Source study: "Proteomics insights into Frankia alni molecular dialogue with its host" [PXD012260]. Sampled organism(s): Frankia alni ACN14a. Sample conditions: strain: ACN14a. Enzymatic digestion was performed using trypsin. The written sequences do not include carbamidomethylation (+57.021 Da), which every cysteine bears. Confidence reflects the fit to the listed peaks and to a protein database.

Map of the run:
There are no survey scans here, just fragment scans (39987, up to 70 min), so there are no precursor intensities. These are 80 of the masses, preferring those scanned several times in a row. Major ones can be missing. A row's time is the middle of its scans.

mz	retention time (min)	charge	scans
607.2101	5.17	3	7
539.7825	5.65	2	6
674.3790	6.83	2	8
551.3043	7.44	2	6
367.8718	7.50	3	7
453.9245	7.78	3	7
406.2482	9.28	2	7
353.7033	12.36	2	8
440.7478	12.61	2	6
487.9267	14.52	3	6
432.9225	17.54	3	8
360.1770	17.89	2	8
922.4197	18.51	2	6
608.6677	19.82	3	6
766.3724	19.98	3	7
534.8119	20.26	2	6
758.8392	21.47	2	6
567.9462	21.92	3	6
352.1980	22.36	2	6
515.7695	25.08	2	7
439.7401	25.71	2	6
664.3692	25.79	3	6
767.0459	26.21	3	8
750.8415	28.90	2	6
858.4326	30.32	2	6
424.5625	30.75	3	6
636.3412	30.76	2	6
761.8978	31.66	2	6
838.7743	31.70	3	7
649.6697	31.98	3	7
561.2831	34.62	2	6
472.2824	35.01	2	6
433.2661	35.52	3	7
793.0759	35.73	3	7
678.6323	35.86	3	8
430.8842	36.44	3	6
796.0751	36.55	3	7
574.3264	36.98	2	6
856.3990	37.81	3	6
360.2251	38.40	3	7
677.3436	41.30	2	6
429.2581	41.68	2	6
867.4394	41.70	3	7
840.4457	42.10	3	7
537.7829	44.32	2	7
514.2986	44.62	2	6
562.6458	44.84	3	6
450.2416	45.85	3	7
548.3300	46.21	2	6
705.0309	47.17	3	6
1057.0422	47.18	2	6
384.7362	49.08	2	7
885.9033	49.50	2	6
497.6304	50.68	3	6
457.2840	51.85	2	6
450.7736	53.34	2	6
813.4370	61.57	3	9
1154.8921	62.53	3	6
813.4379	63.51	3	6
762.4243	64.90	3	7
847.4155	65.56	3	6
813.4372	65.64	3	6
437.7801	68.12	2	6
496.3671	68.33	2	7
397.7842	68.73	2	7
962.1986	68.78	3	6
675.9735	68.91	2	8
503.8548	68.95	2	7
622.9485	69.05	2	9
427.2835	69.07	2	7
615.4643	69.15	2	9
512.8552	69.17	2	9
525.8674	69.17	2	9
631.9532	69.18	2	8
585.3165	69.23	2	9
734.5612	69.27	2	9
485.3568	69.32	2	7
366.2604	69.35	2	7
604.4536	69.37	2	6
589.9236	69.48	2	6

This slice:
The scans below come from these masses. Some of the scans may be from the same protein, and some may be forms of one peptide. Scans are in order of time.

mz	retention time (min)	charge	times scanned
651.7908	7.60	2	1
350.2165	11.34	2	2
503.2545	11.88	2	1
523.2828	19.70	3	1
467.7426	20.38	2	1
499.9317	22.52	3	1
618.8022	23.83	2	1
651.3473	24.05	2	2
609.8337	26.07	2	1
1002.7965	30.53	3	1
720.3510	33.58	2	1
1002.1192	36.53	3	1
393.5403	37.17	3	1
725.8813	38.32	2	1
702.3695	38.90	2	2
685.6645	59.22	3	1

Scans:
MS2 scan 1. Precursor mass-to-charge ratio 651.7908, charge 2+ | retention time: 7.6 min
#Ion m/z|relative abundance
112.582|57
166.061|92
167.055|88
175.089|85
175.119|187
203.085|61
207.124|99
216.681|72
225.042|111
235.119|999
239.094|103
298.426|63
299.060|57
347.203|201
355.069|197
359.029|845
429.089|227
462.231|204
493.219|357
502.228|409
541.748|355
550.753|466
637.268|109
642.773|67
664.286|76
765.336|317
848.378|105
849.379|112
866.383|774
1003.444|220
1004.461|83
Suggested sequence: MAPHTTSDDATR, 0.99
From: 2-oxoisovalerate dehydrogenase subunit alpha (FRAAL4280, Q0RHV1)
Assignments: a2+ = 175.089; y1+ = 175.119; b2+ = 203.085; int PH-CO = 207.124; int PH = 235.119; y3+ = 347.203; y4+ = 462.231; y9-H2O++ = 493.219; y9++ = 502.228; y10-H2O++ = 541.748; y10++ = 550.753; y6+ = 664.286; y7+ = 765.336; y8-H2O+ = 848.378; y8-H2O+ 13C = 849.379; y8+ = 866.383; y9+ = 1003.444

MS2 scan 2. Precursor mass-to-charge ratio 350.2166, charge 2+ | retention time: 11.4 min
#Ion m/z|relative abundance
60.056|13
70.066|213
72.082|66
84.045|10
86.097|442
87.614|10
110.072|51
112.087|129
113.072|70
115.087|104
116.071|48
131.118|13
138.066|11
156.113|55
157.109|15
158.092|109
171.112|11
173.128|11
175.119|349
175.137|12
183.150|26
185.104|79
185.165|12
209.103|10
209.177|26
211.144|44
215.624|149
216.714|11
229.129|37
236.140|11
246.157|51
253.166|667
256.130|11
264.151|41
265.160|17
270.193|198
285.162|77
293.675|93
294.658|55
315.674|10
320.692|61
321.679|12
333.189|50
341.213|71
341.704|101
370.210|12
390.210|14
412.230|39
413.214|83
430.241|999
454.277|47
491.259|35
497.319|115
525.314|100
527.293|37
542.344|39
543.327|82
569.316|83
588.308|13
Suggested sequence: unassigned

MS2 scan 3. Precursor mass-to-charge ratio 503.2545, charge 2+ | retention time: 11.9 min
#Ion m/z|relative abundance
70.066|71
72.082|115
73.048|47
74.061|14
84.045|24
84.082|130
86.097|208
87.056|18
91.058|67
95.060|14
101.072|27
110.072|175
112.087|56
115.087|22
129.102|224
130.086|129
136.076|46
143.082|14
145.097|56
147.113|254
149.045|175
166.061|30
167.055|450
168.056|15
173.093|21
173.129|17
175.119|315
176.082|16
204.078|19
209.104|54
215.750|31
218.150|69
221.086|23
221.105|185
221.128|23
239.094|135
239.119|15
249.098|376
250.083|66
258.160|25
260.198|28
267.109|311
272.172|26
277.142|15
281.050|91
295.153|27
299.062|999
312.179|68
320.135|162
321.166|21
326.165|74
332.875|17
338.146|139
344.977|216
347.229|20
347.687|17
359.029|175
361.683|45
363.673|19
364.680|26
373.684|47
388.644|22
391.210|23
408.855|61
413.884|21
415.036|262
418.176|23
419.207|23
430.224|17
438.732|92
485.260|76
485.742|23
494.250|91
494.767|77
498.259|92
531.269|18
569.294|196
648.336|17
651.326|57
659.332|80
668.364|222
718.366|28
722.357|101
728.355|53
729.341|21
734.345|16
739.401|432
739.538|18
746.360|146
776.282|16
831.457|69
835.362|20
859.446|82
Suggested sequence: EHAVAWHR, 0.99
From: 2-oxoisovalerate dehydrogenase subunit alpha (FRAAL4280, Q0RHV1)
Assignments: imm(V) = 72.082; imm(E-H2O) = 84.045; imm(H) = 110.072; imm(R-NH3) = 112.087; y1+ = 175.119; b2-H2O+ = 249.098; b2+ = 267.109; y2-NH3+ = 295.153; y2+ = 312.179; b3-H2O+ = 320.135; b3+ = 338.146; b4-H2O+ = 419.207; y7-NH3++ = 430.224; y7++ = 438.732; precursor-H2O++ = 494.250; y3+ = 498.259; y4+ = 569.294; y5+ = 668.364; y6+ = 739.401

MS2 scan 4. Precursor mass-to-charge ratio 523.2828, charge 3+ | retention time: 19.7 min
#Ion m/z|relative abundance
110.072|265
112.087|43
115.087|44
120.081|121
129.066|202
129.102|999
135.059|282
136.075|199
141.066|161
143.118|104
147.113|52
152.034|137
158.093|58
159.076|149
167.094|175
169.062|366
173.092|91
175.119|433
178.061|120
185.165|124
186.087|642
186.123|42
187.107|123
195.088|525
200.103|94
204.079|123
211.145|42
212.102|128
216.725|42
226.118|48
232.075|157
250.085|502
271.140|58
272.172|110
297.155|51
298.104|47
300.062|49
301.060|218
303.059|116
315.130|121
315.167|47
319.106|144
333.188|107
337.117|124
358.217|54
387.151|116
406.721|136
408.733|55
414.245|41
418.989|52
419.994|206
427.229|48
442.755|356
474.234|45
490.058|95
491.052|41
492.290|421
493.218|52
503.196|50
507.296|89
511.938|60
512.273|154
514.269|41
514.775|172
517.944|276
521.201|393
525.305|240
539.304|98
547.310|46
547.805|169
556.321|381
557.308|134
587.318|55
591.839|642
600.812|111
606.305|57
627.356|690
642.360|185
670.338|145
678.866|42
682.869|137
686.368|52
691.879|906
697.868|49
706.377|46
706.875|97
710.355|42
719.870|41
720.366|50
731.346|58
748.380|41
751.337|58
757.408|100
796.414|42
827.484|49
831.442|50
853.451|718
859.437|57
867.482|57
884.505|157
Suggested sequence: GQEAAQVGSAAAVRPR, 0.99
From: 2-oxoisovalerate dehydrogenase subunit alpha (FRAAL4280, Q0RHV1)
Assignments: imm(R-NH3) = 112.087; a2+ = 158.093; b2-NH3+ = 169.062; y1+ = 175.119; b2+ = 186.087; int AAQ = 271.140; y2+ = 272.172; b3-NH3+ = 298.104; b3+ = 315.130; int VGSA = 315.167; y8++ = 414.245; y9++ = 442.755; y10++ = 492.290; y11-H2O++ = 547.310; y11-NH3++ = 547.805; y11++ = 556.321; y12++ = 591.839; y13++ = 627.356; y14-H2O++ = 682.869; y14++ = 691.879; y8+ = 827.484; y9-NH3+ = 867.482; y9+ = 884.505

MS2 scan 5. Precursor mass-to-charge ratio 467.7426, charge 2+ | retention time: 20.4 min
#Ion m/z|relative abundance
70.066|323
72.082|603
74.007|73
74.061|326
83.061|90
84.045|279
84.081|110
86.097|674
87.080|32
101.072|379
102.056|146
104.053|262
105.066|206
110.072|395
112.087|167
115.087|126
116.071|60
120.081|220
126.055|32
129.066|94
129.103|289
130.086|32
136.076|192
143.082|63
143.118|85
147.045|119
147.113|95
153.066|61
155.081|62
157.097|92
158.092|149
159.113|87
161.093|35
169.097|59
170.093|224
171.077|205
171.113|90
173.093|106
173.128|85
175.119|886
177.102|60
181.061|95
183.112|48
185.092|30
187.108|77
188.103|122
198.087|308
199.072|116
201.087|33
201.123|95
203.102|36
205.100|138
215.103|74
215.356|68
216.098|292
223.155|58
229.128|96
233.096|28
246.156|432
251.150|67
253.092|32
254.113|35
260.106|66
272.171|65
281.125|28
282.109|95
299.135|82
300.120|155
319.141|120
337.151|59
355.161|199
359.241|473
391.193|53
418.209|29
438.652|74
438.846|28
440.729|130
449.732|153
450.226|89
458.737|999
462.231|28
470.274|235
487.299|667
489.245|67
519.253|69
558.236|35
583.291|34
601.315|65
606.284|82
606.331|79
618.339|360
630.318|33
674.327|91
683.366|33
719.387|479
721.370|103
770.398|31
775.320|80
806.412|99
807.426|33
Suggested sequence: QSTMQLAR, 0.99
From: 2-oxoisovalerate dehydrogenase subunit alpha (FRAAL4280, Q0RHV1)
Assignments: imm(T) = 74.061; imm(Q-NH3) = 84.045; imm(L/I) = 86.097; a1+ = 101.072; imm(M) = 104.053; imm(R-NH3) = 112.087; y1-NH3+ = 158.092; y1+ = 175.119; a2+ = 188.103; b2-H2O+ = 198.087; b2-NH3+ = 199.072; int TM-CO = 205.100; b2+ = 216.098; y2-NH3+ = 229.128; int TM = 233.096; y2+ = 246.156; int MQ = 260.106; b3-H2O+ = 299.135; b3-NH3+ = 300.120; y3+ = 359.241; precursor-H2O++ = 458.737; y4-NH3+ = 470.274; y4+ = 487.299; b5-H2O+ = 558.236; y5-NH3+ = 601.315; y5+ = 618.339; y6+ = 719.387; y7+ = 806.412

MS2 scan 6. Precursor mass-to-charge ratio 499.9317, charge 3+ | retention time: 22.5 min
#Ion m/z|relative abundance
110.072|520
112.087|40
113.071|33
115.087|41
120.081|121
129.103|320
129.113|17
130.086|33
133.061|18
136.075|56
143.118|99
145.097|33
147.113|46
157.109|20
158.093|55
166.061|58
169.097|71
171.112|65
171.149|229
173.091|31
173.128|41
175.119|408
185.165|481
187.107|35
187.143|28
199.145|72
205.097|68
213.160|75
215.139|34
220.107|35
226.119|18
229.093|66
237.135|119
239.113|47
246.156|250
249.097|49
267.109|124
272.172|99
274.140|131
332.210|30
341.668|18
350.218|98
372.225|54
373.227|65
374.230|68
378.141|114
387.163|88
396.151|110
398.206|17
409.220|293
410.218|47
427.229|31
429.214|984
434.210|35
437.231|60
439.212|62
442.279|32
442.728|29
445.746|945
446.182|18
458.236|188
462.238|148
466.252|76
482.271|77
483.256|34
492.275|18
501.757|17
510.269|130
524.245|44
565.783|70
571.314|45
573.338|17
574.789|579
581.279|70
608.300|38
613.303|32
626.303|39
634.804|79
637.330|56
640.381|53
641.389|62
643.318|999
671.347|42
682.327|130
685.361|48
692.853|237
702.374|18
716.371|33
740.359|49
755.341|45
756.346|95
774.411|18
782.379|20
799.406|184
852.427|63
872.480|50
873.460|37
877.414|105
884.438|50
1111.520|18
Suggested sequence: IVHEEPRLDYAR, 0.99
From: Serine-threonine protein kinase (AfsK-like) (FRAAL1820, Q0RPR0)
Assignments: imm(H) = 110.072; imm(R-NH3) = 112.087; imm(R) = 129.113; imm(Y) = 136.075; y1-H2O+ = 157.109; y1-NH3+ = 158.093; y1+ = 175.119; a2+ = 185.165; b2+ = 213.160; int VH = 237.135; int HE-CO = 239.113; y2+ = 246.156; int HE-H2O = 249.097; int HE = 267.109; b3-H2O+ = 332.210; b3+ = 350.218; int HEE-H2O = 378.141; int HEE = 396.151; y3+ = 409.220; y10+++ = 429.214; y7-NH3++ = 437.231; y7++ = 445.746; y11+++ = 462.238; int PRLD = 482.271; y8-NH3++ = 501.757; y8++ = 510.269; y4+ = 524.245; y9-H2O++ = 565.783; y9++ = 574.789; b5+ = 608.300; y10-NH3++ = 634.804; y5+ = 637.330; y10++ = 643.318; y11++ = 692.853; int PRLDYA = 716.371; y7-H2O+ = 872.480; y7-NH3+ = 873.460
Probably co-isolated: VVNNIPDAR (2+, m/z 499.27): b2+ = 199.145; b4+ = 427.229; y4+ = 458.236; y6+ = 685.361; y7+ = 799.406

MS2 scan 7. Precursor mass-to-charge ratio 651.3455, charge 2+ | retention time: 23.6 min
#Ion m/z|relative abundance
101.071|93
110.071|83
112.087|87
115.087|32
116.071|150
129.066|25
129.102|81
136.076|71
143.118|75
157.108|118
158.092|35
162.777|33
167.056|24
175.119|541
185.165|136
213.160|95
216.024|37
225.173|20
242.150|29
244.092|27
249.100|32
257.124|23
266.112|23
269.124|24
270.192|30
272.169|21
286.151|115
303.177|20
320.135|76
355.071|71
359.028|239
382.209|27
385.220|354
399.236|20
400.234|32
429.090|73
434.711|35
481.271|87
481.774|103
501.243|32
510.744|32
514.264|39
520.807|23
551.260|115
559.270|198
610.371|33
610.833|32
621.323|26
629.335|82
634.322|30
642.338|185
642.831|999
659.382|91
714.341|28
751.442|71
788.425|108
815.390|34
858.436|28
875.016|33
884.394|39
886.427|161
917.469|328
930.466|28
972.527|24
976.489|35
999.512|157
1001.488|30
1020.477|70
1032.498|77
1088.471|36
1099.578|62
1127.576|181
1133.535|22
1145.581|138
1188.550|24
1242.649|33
Suggested sequence: RLDEEATALQR, 0.99
From: 2-oxoisovalerate dehydrogenase subunit alpha (FRAAL4280, Q0RHV1)
Assignments: imm(Q) = 101.071; imm(R-NH3) = 112.087; y1-H2O+ = 157.108; y1-NH3+ = 158.092; y1+ = 175.119; int LQ = 242.150; b2+ = 270.192; y2-NH3+ = 286.151; y2+ = 303.177; b3+ = 385.220; y3-NH3+ = 399.236; b8-H2O++ = 434.711; b4+ = 514.264; precursor-H2O++ = 642.338; precursor-NH3++ = 642.831; y6+ = 659.382; b6+ = 714.341; y7+ = 788.425; b7+ = 815.390; a8+ = 858.436; b8+ = 886.427; y8+ = 917.469; b9+ = 999.512; y9+ = 1032.498; a10+ = 1099.578; b10+ = 1127.576; y10+ = 1145.581

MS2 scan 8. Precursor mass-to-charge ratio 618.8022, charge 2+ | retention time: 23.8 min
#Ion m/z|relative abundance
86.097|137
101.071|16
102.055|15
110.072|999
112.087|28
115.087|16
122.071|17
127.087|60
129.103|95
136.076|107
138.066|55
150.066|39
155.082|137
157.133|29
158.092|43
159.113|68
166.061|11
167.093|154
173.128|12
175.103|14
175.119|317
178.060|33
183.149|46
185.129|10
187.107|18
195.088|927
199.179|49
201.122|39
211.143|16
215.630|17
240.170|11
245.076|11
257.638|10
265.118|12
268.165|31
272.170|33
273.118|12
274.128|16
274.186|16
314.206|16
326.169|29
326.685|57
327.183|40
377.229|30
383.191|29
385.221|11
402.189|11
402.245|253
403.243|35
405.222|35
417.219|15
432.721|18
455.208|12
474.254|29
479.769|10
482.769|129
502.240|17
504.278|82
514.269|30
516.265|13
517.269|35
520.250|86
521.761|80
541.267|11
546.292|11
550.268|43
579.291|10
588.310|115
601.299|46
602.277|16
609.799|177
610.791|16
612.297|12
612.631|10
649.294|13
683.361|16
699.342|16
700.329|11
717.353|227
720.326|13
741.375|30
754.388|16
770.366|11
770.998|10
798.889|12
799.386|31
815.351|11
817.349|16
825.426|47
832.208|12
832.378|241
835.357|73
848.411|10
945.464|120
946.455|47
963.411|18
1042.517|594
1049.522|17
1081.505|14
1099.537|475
Suggested sequence: HGPLDEADQVR, 0.99
From: Serine-threonine protein kinase (AfsK-like) (FRAAL1820, Q0RPR0)
Assignments: imm(L/I) = 86.097; imm(Q) = 101.071; imm(E) = 102.055; imm(H) = 110.072; imm(R-NH3) = 112.087; int GP-CO = 127.087; int GP = 155.082; y1-NH3+ = 158.092; a2+ = 167.093; y1+ = 175.119; int PL-CO = 183.149; b2+ = 195.088; int PL = 211.143; int DE = 245.076; int GPL = 268.165; b3-H2O+ = 274.128; y2+ = 274.186; int PLD = 326.169; a4+ = 377.229; int GPLD = 383.191; y3-NH3+ = 385.221; y3+ = 402.245; b4+ = 405.222; b5-H2O+ = 502.240; y4+ = 517.269; b5+ = 520.250; y9++ = 521.761; y10-H2O++ = 541.267; y10++ = 550.268; y5+ = 588.310; precursor-H2O++ = 609.799; b6+ = 649.294; y6-H2O+ = 699.342; y6-NH3+ = 700.329; y6+ = 717.353; b7+ = 720.326; y7-NH3+ = 815.351; b8-H2O+ = 817.349; y7+ = 832.378; b8+ = 835.357; y8+ = 945.464; b9+ = 963.411; y9+ = 1042.517; y10+ = 1099.537

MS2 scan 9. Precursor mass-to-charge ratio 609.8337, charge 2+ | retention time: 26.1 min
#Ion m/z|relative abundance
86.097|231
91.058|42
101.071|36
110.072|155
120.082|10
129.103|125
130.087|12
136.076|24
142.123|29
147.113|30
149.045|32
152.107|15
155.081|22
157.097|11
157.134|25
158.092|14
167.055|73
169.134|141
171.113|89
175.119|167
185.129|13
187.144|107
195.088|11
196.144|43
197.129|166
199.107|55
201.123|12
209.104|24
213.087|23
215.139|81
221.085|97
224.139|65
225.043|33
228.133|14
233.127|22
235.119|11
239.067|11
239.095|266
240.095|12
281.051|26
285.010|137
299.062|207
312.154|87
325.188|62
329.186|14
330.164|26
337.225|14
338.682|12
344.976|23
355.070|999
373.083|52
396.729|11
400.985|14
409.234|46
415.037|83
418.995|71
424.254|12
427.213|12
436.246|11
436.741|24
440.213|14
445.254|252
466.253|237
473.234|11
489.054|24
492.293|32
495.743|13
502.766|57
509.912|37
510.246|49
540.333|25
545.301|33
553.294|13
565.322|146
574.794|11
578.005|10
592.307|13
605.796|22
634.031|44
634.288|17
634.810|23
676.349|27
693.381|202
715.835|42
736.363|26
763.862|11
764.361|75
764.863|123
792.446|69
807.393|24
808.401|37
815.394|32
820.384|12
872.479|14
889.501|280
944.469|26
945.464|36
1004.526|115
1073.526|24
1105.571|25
Suggested sequence: LTDPVQVGPHR, 0.99
From: Serine-threonine protein kinase (AfsK-like) (FRAAL1820, Q0RPR0)
Assignments: imm(L/I) = 86.097; imm(Q) = 101.071; imm(H) = 110.072; y1-NH3+ = 158.092; y1+ = 175.119; a2+ = 187.144; b2-H2O+ = 197.129; b2+ = 215.139; b3-H2O+ = 312.154; int PVQ = 325.188; b3+ = 330.164; y6-NH3++ = 338.682; y7++ = 396.729; y3+ = 409.234; int PVQV = 424.254; b4+ = 427.213; y8-NH3++ = 436.741; int DPVQ = 440.213; y8++ = 445.254; y4+ = 466.253; y9++ = 502.766; y10++ = 553.294; y5+ = 565.322; y6-NH3+ = 676.349; y6+ = 693.381; y7+ = 792.446; y8-NH3+ = 872.479; y8+ = 889.501; y9+ = 1004.526; y10+ = 1105.571

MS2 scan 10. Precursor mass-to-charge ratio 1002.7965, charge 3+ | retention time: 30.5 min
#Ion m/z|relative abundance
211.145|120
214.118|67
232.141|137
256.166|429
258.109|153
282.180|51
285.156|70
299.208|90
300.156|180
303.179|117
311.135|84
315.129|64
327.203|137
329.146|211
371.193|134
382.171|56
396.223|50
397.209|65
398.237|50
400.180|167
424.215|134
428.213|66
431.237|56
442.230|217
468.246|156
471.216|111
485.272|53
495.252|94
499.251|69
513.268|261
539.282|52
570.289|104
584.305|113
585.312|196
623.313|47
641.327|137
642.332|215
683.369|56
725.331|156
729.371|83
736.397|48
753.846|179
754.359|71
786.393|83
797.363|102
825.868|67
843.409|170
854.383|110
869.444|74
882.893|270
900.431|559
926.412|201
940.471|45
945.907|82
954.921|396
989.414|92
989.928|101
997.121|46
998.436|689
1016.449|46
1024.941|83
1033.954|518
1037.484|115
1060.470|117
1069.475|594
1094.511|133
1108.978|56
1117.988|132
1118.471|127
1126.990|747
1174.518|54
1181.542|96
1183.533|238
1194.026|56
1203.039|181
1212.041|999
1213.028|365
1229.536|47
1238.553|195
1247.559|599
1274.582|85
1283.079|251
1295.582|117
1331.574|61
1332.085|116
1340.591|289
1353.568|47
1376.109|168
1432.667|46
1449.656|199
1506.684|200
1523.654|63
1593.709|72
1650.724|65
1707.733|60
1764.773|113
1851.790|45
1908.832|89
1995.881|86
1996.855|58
Suggested sequence: AALADAAGLDAASGSGGGSGPGGGSGHGGGSGPGGAAGR, 0.99
From: Serine-threonine protein kinase (AfsK-like) (FRAAL1820, Q0RPR0)
Assignments: y2+ = 232.141; b3+ = 256.166; int ADA = 258.109; a4+ = 299.208; int LAD = 300.156; y3+ = 303.179; int DAAG = 315.129; b4+ = 327.203; int ADAA = 329.146; int ALAD = 371.193; b5-H2O+ = 424.215; y5+ = 431.237; b5+ = 442.230; a6+ = 485.272; b6-H2O+ = 495.252; b6+ = 513.268; b7+ = 584.305; y7+ = 585.312; b8-H2O+ = 623.313; b8+ = 641.327; y8+ = 642.332; y19++ = 725.331; y9+ = 729.371; b9-H2O+ = 736.397; y20++ = 753.846; y10+ = 786.393; y21++ = 797.363; y22++ = 825.868; y11+ = 843.409; y23++ = 854.383; b10+ = 869.444; y24++ = 882.893; y12+ = 900.431; y25++ = 926.412; b11+ = 940.471; y26-H2O++ = 945.907; y26++ = 954.921; y27-NH3++ = 989.928; precursor-NH3+++ = 997.121; y27++ = 998.436; y28-H2O++ = 1024.941; y28++ = 1033.954; y13+ = 1037.484; y29-H2O++ = 1060.470; y29++ = 1069.475; y14+ = 1094.511; y30-H2O++ = 1117.988; y30-NH3++ = 1118.471; y30++ = 1126.990; y31-H2O++ = 1174.518; y15+ = 1181.542; y31++ = 1183.533; y32-H2O++ = 1203.039; y32++ = 1212.041; y33++ = 1247.559; y34++ = 1283.079; y17+ = 1295.582; y35-H2O++ = 1331.574; y35-NH3++ = 1332.085; y35++ = 1340.591; y36++ = 1376.109; y19+ = 1449.656; y20+ = 1506.684; y21+ = 1593.709; y22+ = 1650.724; y24+ = 1764.773; y26+ = 1908.832; y27+ = 1995.881

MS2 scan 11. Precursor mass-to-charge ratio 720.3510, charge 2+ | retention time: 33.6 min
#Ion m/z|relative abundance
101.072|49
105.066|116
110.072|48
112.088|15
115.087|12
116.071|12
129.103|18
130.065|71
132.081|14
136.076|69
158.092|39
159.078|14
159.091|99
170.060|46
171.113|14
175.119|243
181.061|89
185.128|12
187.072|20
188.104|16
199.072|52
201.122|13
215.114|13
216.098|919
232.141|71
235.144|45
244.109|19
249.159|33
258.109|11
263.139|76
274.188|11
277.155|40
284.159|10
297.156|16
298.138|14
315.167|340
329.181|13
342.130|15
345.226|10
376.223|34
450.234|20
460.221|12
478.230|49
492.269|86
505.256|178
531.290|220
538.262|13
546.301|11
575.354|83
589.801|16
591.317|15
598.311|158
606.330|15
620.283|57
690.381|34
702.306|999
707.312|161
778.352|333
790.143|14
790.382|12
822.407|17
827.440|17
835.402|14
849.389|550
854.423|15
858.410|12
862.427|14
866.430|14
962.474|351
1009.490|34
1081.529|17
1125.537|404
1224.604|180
Suggested sequence: SQVYLAASDCAVR, 0.99
From: Serine-threonine protein kinase (AfsK-like) (FRAAL1820, Q0RPR0)
Assignments: imm(Q) = 101.072; imm(R-NH3) = 112.088; imm(Y) = 136.076; y1-NH3+ = 158.092; int AS = 159.078; int AV = 171.113; y1+ = 175.119; int LA = 185.128; a2+ = 188.104; b2-NH3+ = 199.072; b2+ = 216.098; int VY-CO = 235.144; int YL-CO = 249.159; int VY = 263.139; y2+ = 274.188; int YL = 277.155; b3-H2O+ = 297.156; b3-NH3+ = 298.138; b3+ = 315.167; y3+ = 345.226; int VYL = 376.223; a4+ = 450.234; b4-H2O+ = 460.221; b4+ = 478.230; y4+ = 505.256; b5+ = 591.317; y5+ = 620.283; y6+ = 707.312; y7+ = 778.352; y8+ = 849.389; y9+ = 962.474; y10+ = 1125.537; y11+ = 1224.604

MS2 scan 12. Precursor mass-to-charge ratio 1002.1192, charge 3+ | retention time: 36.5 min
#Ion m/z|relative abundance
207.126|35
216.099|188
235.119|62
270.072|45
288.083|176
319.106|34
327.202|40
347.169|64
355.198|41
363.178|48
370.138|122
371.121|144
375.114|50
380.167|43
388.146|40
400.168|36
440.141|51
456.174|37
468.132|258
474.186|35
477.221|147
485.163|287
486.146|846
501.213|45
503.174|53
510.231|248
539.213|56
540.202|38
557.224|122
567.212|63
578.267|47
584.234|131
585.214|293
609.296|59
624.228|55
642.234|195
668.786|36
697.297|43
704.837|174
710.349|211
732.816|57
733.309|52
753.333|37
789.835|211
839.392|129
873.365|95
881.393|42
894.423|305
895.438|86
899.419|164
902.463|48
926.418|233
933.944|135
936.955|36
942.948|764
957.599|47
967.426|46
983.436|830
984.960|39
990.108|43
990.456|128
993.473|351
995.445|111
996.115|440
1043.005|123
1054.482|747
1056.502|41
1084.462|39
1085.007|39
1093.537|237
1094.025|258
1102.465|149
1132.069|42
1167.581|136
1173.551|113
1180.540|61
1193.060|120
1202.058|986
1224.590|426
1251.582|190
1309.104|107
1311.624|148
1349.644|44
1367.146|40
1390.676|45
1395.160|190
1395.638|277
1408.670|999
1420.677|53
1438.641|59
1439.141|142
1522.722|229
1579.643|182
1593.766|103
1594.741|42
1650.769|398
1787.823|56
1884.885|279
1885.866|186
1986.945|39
Suggested sequence: QSGDDVGCTVTPHGANPSGLAGSETVYGDR, 0.99
From: Serine-threonine protein kinase (AfsK-like) (FRAAL1820, Q0RPR0)
Assignments: int PH-CO = 207.126; b2+ = 216.099; int PH = 235.119; int GDD = 288.083; int GCT = 319.106; y3+ = 347.169; int PSGL = 355.198; int PHGA = 363.178; b4-H2O+ = 370.138; b4-NH3+ = 371.121; int SGDD = 375.114; int HGAN = 380.167; b4+ = 388.146; int PHGAN = 477.221; b5-H2O+ = 485.163; b5-NH3+ = 486.146; b5+ = 503.174; y4+ = 510.231; b6-H2O+ = 584.234; b6-NH3+ = 585.214; y5+ = 609.296; b7-NH3+ = 642.234; b13-H2O++ = 668.786; b14-H2O++ = 697.297; y14++ = 704.837; y6+ = 710.349; b15-H2O++ = 732.816; b15-NH3++ = 733.309; b16-H2O++ = 789.835; y7+ = 839.392; y18++ = 894.423; y8+ = 926.418; y19-H2O++ = 933.944; y19++ = 942.948; b20-NH3++ = 967.426; y9+ = 983.436; y20-NH3++ = 984.960; y20++ = 993.473; precursor-H2O+++ = 996.115; y21++ = 1043.005; y10+ = 1054.482; y22-NH3++ = 1085.007; y22++ = 1093.537; b11-H2O+ = 1102.465; y11+ = 1167.581; y23++ = 1173.551; y24-H2O++ = 1193.060; y24++ = 1202.058; y12+ = 1224.590; y25++ = 1251.582; y26++ = 1309.104; y13+ = 1311.624; y14-H2O+ = 1390.676; y14+ = 1408.670; y29++ = 1438.641; y29++ 13C = 1439.141; y15+ = 1522.722; b16-NH3+ = 1579.643; y16+ = 1593.766; y17+ = 1650.769; y18+ = 1787.823; y19+ = 1884.885

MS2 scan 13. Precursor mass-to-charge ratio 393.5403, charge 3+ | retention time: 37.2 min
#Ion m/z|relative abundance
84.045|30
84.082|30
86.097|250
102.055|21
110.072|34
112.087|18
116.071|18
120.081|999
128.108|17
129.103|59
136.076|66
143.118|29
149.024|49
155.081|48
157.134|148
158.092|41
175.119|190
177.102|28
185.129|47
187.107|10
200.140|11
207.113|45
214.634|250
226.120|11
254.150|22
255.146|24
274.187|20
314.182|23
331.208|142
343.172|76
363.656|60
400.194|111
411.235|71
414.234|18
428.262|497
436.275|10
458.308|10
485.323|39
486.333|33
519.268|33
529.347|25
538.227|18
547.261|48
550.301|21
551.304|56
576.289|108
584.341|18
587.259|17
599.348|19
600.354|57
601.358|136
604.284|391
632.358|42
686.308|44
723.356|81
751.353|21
Suggested sequence: RADGFGFPGVR, 0.99
From: 2-oxoisovalerate dehydrogenase subunit alpha (FRAAL4280, Q0RHV1)
Assignments: imm(R-NH3) = 112.087; imm(F) = 120.081; int PG = 155.081; y1-NH3+ = 158.092; y1+ = 175.119; y4++ = 214.634; int PGV = 254.150; y2+ = 274.187; y3-NH3+ = 314.182; y3+ = 331.208; b3+ = 343.172; b4+ = 400.194; y4-NH3+ = 411.235; y4+ = 428.262; a5+ = 519.268; b5+ = 547.261; a6+ = 576.289; b6-NH3+ = 587.259; b6+ = 604.284; y6+ = 632.358; a7+ = 723.356; b7+ = 751.353

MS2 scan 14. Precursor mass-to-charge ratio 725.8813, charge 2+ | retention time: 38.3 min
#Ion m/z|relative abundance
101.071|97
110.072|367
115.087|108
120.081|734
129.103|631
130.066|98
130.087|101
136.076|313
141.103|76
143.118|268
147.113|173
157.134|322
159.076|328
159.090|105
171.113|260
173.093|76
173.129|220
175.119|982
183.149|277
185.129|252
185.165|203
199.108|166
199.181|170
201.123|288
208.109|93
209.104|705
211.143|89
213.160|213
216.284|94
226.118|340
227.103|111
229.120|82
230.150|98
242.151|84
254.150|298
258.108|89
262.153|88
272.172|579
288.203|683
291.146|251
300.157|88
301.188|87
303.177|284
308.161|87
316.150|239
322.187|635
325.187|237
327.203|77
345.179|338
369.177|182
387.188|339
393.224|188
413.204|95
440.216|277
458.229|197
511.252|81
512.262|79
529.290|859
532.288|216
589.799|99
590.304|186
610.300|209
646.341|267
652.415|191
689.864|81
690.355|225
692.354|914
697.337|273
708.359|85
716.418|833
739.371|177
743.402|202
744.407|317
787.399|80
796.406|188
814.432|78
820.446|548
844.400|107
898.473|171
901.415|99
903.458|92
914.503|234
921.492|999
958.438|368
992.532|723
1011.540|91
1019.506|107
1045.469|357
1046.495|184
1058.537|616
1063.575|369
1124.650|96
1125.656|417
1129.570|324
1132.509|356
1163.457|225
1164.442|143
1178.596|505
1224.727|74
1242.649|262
Suggested sequence: ASLDAATKYPWAR as its M+1 isotope, 0.90
From: Deoxyguanosinetriphosphate triphosphohydrolase (FRAAL2024, Q0RP60)
Assignments: imm(Y) = 136.076; b2+ = 159.076; imm(W) = 159.090; y1+ = 175.119; b3-H2O+ = 254.150; int DAA = 258.108; int LDA = 300.157; int ATK = 301.188; int SLD = 316.150; b4-H2O+ = 369.177; b4+ = 387.188; b5-H2O+ = 440.216; b5+ = 458.229; b6-H2O+ = 511.252; y4-NH3+ = 512.262; y4+ = 529.290; y9++ = 532.288; y10++ = 589.799; y10++ 13C = 590.304; y11++ = 646.341; y12++ = 689.864; y5+ = 692.354; y6+ = 820.446; b9-H2O+ = 903.458; y7+ = 921.492; y8+ = 992.532; y9+ = 1063.575; y10+ = 1178.596
Probably co-isolated: AHLAPMSPGDVLSR (2+, m/z 725.88): b2+ = 209.104; y2+ = 262.153; b3+ = 322.187; b4+ = 393.224; y7+ = 743.402; y10+ = 1058.537; y11+ = 1129.570; y12+ = 1242.649

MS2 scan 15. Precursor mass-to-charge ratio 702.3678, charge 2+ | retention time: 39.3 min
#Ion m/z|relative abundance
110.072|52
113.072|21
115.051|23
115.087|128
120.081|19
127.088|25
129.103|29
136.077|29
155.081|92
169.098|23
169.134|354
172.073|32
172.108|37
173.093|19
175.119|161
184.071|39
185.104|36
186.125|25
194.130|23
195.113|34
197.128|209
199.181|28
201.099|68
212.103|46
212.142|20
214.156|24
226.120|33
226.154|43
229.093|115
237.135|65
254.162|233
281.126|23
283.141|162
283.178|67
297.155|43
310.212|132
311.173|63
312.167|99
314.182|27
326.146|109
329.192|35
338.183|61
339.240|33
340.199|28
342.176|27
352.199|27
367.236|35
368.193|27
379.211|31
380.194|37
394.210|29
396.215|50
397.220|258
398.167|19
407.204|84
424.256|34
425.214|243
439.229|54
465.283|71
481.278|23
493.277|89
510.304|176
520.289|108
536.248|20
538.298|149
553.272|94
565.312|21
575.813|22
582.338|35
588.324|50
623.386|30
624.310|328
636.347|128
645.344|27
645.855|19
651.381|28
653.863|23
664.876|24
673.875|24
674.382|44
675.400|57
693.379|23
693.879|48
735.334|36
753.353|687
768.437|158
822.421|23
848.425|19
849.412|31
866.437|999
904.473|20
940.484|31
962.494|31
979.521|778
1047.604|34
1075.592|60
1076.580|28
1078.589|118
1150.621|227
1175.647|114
Suggested sequence: GGGGPVLIEANTYR, 0.99
From: 2-oxoisovalerate dehydrogenase subunit alpha (FRAAL4280, Q0RHV1)
Assignments: b2+ = 115.051; int GP-CO = 127.088; imm(Y) = 136.077; int GP = 155.081; int PV-CO = 169.134; b3+ = 172.073; y1+ = 175.119; int PV = 197.128; a4+ = 201.099; int GGP = 212.103; b4+ = 229.093; int PVL = 310.212; int GGPV = 311.173; b5+ = 326.146; y2+ = 338.183; int GPVL = 367.236; a6+ = 397.220; b6-H2O+ = 407.204; b6+ = 425.214; y3+ = 439.229; a7+ = 510.304; b7-H2O+ = 520.289; y4-NH3+ = 536.248; b7+ = 538.298; y4+ = 553.272; y10++ = 588.324; a8+ = 623.386; y5+ = 624.310; y12-H2O++ = 636.347; y12++ = 645.344; b8+ = 651.381; y6+ = 753.353; y7-H2O+ = 848.425; y7-NH3+ = 849.412; y7+ = 866.437; y8-NH3+ = 962.494; y8+ = 979.521; y9+ = 1078.589; y10+ = 1175.647

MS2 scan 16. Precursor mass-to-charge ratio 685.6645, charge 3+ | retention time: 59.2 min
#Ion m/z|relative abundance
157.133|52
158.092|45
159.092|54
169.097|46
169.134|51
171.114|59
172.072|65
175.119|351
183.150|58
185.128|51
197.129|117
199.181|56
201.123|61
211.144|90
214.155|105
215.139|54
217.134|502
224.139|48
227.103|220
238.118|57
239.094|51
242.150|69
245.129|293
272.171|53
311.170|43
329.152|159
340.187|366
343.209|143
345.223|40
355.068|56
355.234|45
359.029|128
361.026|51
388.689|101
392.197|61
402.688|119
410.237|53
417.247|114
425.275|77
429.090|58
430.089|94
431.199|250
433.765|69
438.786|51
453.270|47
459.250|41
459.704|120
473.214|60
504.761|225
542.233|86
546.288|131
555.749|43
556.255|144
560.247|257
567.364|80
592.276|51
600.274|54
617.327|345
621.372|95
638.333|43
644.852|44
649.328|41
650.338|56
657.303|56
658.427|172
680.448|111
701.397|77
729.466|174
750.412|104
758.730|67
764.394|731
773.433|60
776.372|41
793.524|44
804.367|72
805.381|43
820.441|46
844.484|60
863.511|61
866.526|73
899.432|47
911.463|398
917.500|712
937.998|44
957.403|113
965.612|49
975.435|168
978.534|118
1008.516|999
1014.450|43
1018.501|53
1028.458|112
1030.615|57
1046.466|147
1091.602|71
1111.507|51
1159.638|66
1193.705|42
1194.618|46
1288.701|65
Suggested sequence: none found

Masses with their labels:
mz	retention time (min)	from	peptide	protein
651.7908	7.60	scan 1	MAPHTTSDDATR	2-oxoisovalerate dehydrogenase subunit alpha (Q0RHV1)
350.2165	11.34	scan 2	not assigned	-
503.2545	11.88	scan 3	EHAVAWHR	2-oxoisovalerate dehydrogenase subunit alpha (Q0RHV1)
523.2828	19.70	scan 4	GQEAAQVGSAAAVRPR	2-oxoisovalerate dehydrogenase subunit alpha (Q0RHV1)
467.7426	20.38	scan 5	QSTMQLAR	2-oxoisovalerate dehydrogenase subunit alpha (Q0RHV1)
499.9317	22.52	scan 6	IVHEEPRLDYAR	Serine-threonine protein kinase (AfsK-like) (Q0RPR0)
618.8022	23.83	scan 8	HGPLDEADQVR	Serine-threonine protein kinase (AfsK-like) (Q0RPR0)
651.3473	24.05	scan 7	RLDEEATALQR	2-oxoisovalerate dehydrogenase subunit alpha (Q0RHV1)
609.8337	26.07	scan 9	LTDPVQVGPHR	Serine-threonine protein kinase (AfsK-like) (Q0RPR0)
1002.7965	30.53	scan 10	AALADAAGLDAASGSGGGSGPGGGSGHGGGSGPGGAAGR	Serine-threonine protein kinase (AfsK-like) (Q0RPR0)
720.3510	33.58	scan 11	SQVYLAASDCAVR	Serine-threonine protein kinase (AfsK-like) (Q0RPR0)
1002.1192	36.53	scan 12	QSGDDVGCTVTPHGANPSGLAGSETVYGDR	Serine-threonine protein kinase (AfsK-like) (Q0RPR0)
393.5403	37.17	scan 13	RADGFGFPGVR	2-oxoisovalerate dehydrogenase subunit alpha (Q0RHV1)
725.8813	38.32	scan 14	ASLDAATKYPWAR as its M+1 isotope	Deoxyguanosinetriphosphate triphosphohydrolase (Q0RP60)
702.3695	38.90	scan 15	GGGGPVLIEANTYR	2-oxoisovalerate dehydrogenase subunit alpha (Q0RHV1)
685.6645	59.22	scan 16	not assigned	-

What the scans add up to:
- Scans 1, 3, 4, 5, 7, 13 and 15: 7 peptides of 2-oxoisovalerate dehydrogenase subunit alpha (FRAAL4280, Q0RHV1). These scans cover residues 49-59, 71-86, 95-102, 212-230 and 252-277 of its 365 residues.
- Scans 6, 8, 9, 10, 11 and 12: 6 peptides of Serine-threonine protein kinase (AfsK-like) (FRAAL1820, Q0RPR0). These scans cover residues 15-25, 114-124, 232-243, 271-309, 450-479 and 578-590 of its 595 residues.